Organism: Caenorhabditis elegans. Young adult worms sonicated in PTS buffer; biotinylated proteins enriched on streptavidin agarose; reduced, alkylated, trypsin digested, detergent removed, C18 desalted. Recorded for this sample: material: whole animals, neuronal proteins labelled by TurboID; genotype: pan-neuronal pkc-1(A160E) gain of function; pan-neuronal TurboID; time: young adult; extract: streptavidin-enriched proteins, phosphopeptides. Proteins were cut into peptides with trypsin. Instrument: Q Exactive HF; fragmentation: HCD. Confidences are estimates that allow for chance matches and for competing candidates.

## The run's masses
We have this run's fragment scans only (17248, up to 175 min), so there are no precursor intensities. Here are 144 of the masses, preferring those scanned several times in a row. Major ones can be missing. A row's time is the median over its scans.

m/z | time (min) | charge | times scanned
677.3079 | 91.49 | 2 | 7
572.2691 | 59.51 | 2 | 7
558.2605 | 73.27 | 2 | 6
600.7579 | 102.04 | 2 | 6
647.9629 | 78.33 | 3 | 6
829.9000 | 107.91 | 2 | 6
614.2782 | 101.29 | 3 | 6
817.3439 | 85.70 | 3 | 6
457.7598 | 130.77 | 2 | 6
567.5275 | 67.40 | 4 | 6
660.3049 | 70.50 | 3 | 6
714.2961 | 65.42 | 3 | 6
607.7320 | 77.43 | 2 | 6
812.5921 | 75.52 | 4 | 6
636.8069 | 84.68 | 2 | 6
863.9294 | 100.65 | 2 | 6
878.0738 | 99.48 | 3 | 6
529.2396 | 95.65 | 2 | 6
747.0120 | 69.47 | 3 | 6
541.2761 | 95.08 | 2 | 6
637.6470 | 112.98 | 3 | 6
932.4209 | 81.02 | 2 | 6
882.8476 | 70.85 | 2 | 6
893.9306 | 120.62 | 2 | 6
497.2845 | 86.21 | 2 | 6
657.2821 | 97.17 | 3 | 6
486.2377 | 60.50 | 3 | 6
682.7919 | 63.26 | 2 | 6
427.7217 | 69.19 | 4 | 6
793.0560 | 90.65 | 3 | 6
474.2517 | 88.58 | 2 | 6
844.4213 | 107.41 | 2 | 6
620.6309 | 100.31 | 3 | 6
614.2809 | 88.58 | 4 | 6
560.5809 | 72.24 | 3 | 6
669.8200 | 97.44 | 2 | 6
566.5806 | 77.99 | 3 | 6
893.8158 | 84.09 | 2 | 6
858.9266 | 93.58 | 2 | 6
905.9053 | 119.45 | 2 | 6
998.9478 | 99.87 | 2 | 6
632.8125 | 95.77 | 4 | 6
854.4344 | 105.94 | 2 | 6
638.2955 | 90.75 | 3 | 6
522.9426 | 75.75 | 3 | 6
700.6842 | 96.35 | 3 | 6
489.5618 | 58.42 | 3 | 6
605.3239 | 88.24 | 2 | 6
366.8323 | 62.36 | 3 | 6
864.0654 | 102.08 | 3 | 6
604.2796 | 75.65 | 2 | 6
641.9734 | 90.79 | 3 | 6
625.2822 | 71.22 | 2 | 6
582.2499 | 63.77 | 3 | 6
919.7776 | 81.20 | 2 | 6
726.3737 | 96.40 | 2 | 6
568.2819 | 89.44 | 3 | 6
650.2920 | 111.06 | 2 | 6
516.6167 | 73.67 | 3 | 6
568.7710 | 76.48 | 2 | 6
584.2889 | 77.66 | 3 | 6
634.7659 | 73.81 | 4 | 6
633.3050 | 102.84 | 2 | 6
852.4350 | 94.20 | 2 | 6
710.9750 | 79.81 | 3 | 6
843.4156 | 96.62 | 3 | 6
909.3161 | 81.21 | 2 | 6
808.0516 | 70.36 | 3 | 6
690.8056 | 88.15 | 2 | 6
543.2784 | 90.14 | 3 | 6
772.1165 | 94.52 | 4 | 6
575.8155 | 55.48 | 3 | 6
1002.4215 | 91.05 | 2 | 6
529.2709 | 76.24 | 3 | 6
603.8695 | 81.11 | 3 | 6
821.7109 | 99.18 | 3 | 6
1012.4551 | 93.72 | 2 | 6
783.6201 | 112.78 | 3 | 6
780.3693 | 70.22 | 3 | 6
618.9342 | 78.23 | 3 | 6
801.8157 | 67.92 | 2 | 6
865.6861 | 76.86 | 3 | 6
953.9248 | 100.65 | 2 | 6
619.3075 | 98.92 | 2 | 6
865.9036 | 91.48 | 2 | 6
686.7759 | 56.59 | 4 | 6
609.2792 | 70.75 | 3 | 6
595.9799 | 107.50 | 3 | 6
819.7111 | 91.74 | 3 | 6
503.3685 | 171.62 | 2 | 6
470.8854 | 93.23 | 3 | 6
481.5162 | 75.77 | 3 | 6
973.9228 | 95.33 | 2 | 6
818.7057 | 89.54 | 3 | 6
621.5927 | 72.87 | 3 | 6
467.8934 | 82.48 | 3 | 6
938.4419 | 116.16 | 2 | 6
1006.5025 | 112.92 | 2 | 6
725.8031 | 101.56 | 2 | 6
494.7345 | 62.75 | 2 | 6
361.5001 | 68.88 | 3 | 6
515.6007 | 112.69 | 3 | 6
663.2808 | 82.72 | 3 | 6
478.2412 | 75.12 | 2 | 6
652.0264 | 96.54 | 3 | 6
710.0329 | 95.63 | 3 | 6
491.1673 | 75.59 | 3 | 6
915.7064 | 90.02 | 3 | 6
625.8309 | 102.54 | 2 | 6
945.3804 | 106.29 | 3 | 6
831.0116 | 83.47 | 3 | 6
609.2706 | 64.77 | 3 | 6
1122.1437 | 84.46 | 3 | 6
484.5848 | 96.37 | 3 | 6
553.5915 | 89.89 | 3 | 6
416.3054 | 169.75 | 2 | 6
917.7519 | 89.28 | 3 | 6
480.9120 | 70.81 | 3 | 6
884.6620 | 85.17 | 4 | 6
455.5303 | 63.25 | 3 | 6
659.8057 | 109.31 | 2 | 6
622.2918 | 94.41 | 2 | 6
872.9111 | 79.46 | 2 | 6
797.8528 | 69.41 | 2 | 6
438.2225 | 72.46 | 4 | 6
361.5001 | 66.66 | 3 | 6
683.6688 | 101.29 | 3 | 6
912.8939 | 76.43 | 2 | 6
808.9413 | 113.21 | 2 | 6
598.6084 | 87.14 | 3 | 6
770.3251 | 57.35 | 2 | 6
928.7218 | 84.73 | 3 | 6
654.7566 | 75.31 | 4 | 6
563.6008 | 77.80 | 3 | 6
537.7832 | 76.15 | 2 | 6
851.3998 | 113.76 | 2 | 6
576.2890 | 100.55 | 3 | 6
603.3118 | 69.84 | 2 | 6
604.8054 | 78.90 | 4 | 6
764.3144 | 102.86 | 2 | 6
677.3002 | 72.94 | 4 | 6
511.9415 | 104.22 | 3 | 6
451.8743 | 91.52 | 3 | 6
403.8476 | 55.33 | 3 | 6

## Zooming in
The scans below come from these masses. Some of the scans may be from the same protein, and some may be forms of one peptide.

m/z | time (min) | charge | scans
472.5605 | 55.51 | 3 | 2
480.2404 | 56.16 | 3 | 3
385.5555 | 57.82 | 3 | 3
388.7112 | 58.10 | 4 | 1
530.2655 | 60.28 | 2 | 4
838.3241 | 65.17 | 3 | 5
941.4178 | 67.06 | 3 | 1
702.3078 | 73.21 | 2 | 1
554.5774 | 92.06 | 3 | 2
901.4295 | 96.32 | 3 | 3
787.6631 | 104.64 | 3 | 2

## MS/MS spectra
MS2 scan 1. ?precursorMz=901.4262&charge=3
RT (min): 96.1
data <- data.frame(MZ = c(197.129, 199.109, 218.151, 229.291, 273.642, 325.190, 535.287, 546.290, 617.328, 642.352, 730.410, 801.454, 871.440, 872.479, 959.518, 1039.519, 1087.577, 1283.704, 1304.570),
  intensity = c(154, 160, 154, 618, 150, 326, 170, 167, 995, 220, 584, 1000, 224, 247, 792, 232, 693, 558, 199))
Assignment: ALIDQENGGGAS(+79.97)PEPVQSAAIAEAQAK
Probability correct: 90%
Protein: WW domain-containing protein (tcer-1, Q95PX7)
Fragment annotation: 218.15 = y2, 546.29 = y5, 617.33 = y6, 730.41 = y7, 801.45 = y8, 872.48 = y9, 959.52 = y10, 1087.58 = y11, 1283.70 = y13, 642.35 = y13²⁺, 535.29 = y11-H2O²⁺, 197.13 = internal-PV, 325.19 = internal-PVQ

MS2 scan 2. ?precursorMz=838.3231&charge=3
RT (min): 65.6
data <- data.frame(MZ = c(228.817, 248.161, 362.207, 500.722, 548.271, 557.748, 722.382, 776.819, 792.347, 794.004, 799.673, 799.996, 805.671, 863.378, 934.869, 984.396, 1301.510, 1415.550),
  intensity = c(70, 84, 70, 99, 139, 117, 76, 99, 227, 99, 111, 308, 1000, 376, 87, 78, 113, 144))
Assignment: no confident match

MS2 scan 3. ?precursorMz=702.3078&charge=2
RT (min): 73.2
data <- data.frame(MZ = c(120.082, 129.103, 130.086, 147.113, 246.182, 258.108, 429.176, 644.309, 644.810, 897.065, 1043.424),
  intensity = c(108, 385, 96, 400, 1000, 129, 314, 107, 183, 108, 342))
Assignment: QES(+79.97)FEDVKDVK
Probability correct: 90%
Protein: Transcription factor sma-9 (sma-9, Q7JM44)
Fragment annotation: 147.11 = y1, 246.18 = y2, 258.11 = b2, 1043.42 = b8, 129.10 = y1-H2O, 130.09 = y1-NH3, 120.08 = Imm-F

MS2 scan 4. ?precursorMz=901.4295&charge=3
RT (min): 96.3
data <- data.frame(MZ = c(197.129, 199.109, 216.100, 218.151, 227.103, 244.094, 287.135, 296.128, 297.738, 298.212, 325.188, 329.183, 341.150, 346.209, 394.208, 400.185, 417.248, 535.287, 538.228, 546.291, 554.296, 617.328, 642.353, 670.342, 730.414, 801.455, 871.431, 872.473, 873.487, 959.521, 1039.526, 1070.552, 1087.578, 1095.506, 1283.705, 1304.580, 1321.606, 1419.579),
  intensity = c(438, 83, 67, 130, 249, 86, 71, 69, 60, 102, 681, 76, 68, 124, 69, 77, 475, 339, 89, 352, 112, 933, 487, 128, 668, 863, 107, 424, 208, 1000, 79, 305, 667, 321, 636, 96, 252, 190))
Same precursor as scan 1 and at about the same time. Shared peaks include scan 1's y6, y7, y8, y9, y10, y11, y13 and y13²⁺.
Assignment: ALIDQENGGGAS(+79.97)PEPVQSAAIAEAQAK
Probability correct: 99%
Protein: WW domain-containing protein (tcer-1, Q95PX7)
Fragment annotation: 218.15 = y2, 346.21 = y3, 417.25 = y4, 546.29 = y5, 617.33 = y6, 730.41 = y7, 801.46 = y8, 872.47 = y9, 959.52 = y10, 1087.58 = y11, 1283.71 = y13, 642.35 = y13²⁺, 298.21 = b3, 670.34 = b6, 1419.58 = b14, 329.18 = y3-NH3, 1070.55 = y11-NH3, 535.29 = y11-H2O²⁺, 1095.51 = b12-H3PO4, 1321.61 = b14-H3PO4, 197.13 = internal-PV, 199.11 = internal-PE-CO, 216.10 = internal-QS, 227.10 = internal-PE, 244.09 = internal-DQ, 287.14 = internal-QSA, 325.19 = internal-PVQ, 400.19 = internal-AEAQ, 554.30 = internal-PVQSAA

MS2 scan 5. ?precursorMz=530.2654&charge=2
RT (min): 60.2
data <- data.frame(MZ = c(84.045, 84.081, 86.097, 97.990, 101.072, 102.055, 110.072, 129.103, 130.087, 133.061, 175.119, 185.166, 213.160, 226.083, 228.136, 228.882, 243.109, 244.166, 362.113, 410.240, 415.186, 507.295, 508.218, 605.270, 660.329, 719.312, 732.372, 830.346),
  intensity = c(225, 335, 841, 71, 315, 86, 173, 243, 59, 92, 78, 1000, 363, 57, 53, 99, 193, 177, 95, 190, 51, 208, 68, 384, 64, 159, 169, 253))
Assignment: LVQNPPS(+79.97)PK
Probability correct: 99%
Protein: WW domain-containing protein (tcer-1, Q95PX7)
Fragment annotation: 244.17 = y2, 508.22 = y4, 605.27 = y5, 719.31 = y6, 213.16 = b2, 129.10 = y1-H2O, 130.09 = y1-NH3, 410.24 = y4-H3PO4, 507.30 = y5-H3PO4, 830.35 = y7-NH3, 415.19 = y7-H2O²⁺, 185.17 = a2, 228.14 = internal-VQ, 243.11 = internal-QN, 362.11 = internal-PPS(+79.97), 84.05 = Imm-Q-NH3, 84.08 = Imm-K-NH3, 86.10 = Imm-L/I, 101.07 = Imm-Q

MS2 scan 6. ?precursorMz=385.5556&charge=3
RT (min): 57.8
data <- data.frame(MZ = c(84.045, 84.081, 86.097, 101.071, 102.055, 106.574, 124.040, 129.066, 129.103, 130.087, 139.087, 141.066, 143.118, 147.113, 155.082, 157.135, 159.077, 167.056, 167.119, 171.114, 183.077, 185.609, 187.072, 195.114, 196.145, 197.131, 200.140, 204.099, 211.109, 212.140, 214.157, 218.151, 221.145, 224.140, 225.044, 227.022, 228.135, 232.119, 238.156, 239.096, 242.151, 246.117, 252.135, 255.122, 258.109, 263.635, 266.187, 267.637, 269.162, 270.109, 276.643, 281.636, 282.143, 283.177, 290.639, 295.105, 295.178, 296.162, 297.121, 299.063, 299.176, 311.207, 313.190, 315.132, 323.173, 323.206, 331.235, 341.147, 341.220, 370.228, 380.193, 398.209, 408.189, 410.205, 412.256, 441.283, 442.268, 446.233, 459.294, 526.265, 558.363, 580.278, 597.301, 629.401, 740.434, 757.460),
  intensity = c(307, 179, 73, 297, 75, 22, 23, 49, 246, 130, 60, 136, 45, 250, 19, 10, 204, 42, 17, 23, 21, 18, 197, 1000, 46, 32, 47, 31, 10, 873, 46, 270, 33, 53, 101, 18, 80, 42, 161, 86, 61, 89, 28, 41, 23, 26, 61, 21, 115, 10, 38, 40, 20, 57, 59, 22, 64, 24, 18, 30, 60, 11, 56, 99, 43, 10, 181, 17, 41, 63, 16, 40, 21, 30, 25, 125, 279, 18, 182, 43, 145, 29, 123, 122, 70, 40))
Assignment: EWIAPVQLAK
Probability correct: 95%
Protein: SH3 domain-containing GRB2-like protein (dnbp-1, G5ECK4)
Fragment annotation: 147.11 = y1, 218.15 = y2, 331.24 = y3, 459.29 = y4, 558.36 = y5, 597.30 = b5, 129.10 = y1-H2O, 130.09 = y1-NH3, 200.14 = y2-H2O, 441.28 = y4-H2O, 442.27 = y4-NH3, 102.06 = a1, 313.19 = internal-QLA, 341.22 = internal-VQL, 412.26 = internal-VQLA, 84.05 = Imm-E-H2O, 84.08 = Imm-K-NH3, 86.10 = Imm-L/I, 101.07 = Imm-Q

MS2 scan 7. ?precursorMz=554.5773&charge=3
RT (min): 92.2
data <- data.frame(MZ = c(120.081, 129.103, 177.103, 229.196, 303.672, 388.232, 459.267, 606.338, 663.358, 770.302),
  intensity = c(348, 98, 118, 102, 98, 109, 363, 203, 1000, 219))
Assignment: S(+79.97)TTTENDGIGFANVR
Probability correct: 35%
Alternative assignments: ST(+79.97)TTENDGIGFANVR - 20%; STTT(+79.97)ENDGIGFANVR - 15%; STT(+79.97)TENDGIGFANVR - 15%
Protein: SH3 domain-containing GRB2-like protein (dnbp-1, G5ECK4)
Fragment annotation (best match): 388.23 = y3, 459.27 = y4, 606.34 = y5, 303.67 = y5²⁺, 663.36 = y6, 120.08 = Imm-F

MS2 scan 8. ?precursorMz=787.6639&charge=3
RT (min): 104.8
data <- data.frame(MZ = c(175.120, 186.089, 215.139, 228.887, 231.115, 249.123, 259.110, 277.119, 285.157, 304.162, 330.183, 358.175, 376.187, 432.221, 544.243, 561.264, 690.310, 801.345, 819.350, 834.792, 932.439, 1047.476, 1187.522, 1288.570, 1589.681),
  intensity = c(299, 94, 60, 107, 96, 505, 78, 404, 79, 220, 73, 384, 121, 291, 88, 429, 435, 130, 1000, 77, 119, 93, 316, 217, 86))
Assignment: EFVANLGDETAS(+79.97)DIEEEQER
Probability correct: 95%
Protein: WW domain-containing protein (tcer-1, Q95PX7)
Fragment annotation: 175.12 = y1, 304.16 = y2, 432.22 = y3, 690.31 = y5, 819.35 = y6, 932.44 = y7, 277.12 = b2, 376.19 = b3, 561.26 = b5, 801.35 = y6-H2O, 1187.52 = y10-H3PO4, 1288.57 = y11-H3PO4, 259.11 = b2-H2O, 358.18 = b3-H2O, 544.24 = b5-NH3, 249.12 = a2, 186.09 = internal-AN, 285.16 = internal-VAN

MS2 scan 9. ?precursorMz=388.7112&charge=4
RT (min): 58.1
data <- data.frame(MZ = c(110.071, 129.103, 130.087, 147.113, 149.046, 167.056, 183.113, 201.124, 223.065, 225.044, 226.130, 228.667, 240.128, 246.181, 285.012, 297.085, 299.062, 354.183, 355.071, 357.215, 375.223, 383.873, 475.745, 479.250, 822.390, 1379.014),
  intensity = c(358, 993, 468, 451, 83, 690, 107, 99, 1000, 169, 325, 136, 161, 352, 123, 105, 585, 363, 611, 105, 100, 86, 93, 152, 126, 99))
Assignment: RQGHLDDKQVEVK
Probability correct: 99%
Protein: Acyl-coenzyme A oxidase acox-1.2 (acox-1.2, O62137)
Fragment annotation: 147.11 = y1, 246.18 = y2, 375.22 = y3, 479.25 = b4, 240.13 = b4²⁺, 354.18 = b6²⁺, 822.39 = b7, 475.75 = b8²⁺, 129.10 = y1-H2O, 130.09 = y1-NH3, 357.22 = y3-H2O, 110.07 = Imm-H

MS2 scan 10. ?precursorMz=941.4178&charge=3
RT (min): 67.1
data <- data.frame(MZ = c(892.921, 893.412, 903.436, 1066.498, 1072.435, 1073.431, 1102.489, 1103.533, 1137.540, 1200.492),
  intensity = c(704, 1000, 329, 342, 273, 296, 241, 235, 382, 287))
Assignment: AISDHHELYAQTQQGAGSSTSNQS(+79.97)PK
Probability correct: 35%
Alternative assignments: AISDHHELYAQTQQGAGSSTS(+79.97)NQSPK - 10%; AISDHHELYAQTQQGAGSS(+79.97)TSNQSPK - 10%; AISDHHELYAQTQQGAGS(+79.97)STSNQSPK - 5%
Protein: Transcription factor sma-9 (sma-9, Q7JM44), if the peptide is right
Fragment annotation (best match): 1072.44 = y10, 1200.49 = y12, 903.44 = b8, 1066.50 = b9, 1137.54 = b10, 1073.43 = y10 isotope

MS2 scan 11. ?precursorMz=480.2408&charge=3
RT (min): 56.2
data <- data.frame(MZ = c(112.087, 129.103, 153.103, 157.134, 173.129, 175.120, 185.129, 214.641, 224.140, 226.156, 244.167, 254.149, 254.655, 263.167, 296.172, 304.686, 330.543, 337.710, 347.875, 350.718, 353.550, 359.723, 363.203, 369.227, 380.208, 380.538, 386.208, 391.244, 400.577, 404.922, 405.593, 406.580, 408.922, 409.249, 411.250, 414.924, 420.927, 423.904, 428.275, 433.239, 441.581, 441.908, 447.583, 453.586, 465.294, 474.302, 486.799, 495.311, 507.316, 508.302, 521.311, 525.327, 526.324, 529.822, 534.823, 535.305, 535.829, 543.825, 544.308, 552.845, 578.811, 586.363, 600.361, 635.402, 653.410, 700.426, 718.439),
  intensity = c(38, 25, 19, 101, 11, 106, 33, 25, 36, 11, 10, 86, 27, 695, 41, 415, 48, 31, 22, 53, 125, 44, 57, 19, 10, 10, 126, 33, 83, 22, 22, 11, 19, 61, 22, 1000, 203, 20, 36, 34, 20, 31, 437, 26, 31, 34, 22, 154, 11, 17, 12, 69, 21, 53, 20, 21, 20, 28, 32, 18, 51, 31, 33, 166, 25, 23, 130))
Assignment: unidentified

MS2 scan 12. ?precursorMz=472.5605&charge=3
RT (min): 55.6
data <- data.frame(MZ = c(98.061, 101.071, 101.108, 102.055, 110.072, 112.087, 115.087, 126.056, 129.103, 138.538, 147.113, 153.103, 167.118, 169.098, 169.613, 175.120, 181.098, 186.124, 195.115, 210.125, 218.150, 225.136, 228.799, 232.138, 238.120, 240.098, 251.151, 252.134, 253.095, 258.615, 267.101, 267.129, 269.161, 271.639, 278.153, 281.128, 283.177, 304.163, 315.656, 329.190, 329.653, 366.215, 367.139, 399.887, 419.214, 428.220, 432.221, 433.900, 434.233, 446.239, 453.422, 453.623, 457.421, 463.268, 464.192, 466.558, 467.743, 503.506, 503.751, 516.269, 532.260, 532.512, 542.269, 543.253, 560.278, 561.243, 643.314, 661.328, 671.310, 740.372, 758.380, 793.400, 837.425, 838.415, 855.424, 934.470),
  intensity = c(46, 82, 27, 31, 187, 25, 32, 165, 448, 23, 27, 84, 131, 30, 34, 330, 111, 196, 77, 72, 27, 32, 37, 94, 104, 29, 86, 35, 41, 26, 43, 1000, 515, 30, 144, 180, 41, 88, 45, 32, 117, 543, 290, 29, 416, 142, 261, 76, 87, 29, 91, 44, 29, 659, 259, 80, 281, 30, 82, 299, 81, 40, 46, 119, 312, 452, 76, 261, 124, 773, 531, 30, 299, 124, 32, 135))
Assignment: KGT(+79.97)PPPPTQQER
Probability correct: 99%
Protein: WW domain-containing protein (tcer-1, Q95PX7)
Fragment annotation: 175.12 = y1, 304.16 = y2, 432.22 = y3, 560.28 = y4, 661.33 = y5, 758.38 = y6, 855.42 = y7, 428.22 = y7²⁺, 186.12 = b2, 367.14 = b3, 464.19 = b4, 561.24 = b5, 281.13 = b5²⁺, 329.65 = b6²⁺, 542.27 = y4-H2O, 543.25 = y4-NH3, 271.64 = y4-H2O²⁺, 643.31 = y5-H2O, 740.37 = y6-H2O, 837.43 = y7-H2O, 838.42 = y7-NH3, 419.21 = y7-H2O²⁺, 934.47 = y8-H2O, 467.74 = y8-H2O²⁺, 516.27 = y9-H2O²⁺, 169.10 = b2-NH3, 269.16 = b3-H3PO4, 366.22 = b4-H3PO4, 463.27 = b5-H3PO4, 232.14 = b5-H3PO4²⁺, 329.19 = b7-H3PO4²⁺, 101.11 = a1, 466.56 = prec-H2O³⁺, 167.12 = internal-PP-CO, 195.12 = internal-PP, 101.07 = Imm-Q, 102.06 = Imm-E, 112.09 = Imm-R-NH3

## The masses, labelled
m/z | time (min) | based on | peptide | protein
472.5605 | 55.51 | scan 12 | KGT(+79.97)PPPPTQQER | tcer-1
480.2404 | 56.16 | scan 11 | no label | -
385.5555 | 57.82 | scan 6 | EWIAPVQLAK | dnbp-1
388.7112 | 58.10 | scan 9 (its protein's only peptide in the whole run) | RQGHLDDKQVEVK | acox-1.2 (rests on one peptide)
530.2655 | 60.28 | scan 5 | LVQNPPS(+79.97)PK | tcer-1
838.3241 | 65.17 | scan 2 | no label | -
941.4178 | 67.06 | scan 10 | AISDHHELYAQTQQGAGSSTSNQS(+79.97)PK (only a guess) | sma-9, if the peptide is right
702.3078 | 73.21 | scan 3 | QES(+79.97)FEDVKDVK | sma-9
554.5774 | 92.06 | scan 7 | S(+79.97)TTTENDGIGFANVR (site uncertain) | dnbp-1
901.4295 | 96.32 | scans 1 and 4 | ALIDQENGGGAS(+79.97)PEPVQSAAIAEAQAK | tcer-1
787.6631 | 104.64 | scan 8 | EFVANLGDETAS(+79.97)DIEEEQER | tcer-1

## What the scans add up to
- Scans 1, 4, 5, 8 and 12: 4 peptides of WW domain-containing protein (tcer-1, Q95PX7). These scans cover residues 262-288, 387-395, 655-674 and 898-909 of its 914 residues.
- Scans 6 and 7: 2 peptides of SH3 domain-containing GRB2-like protein (dnbp-1, G5ECK4). These scans cover residues 243-257 and 389-398 of its 1523 residues.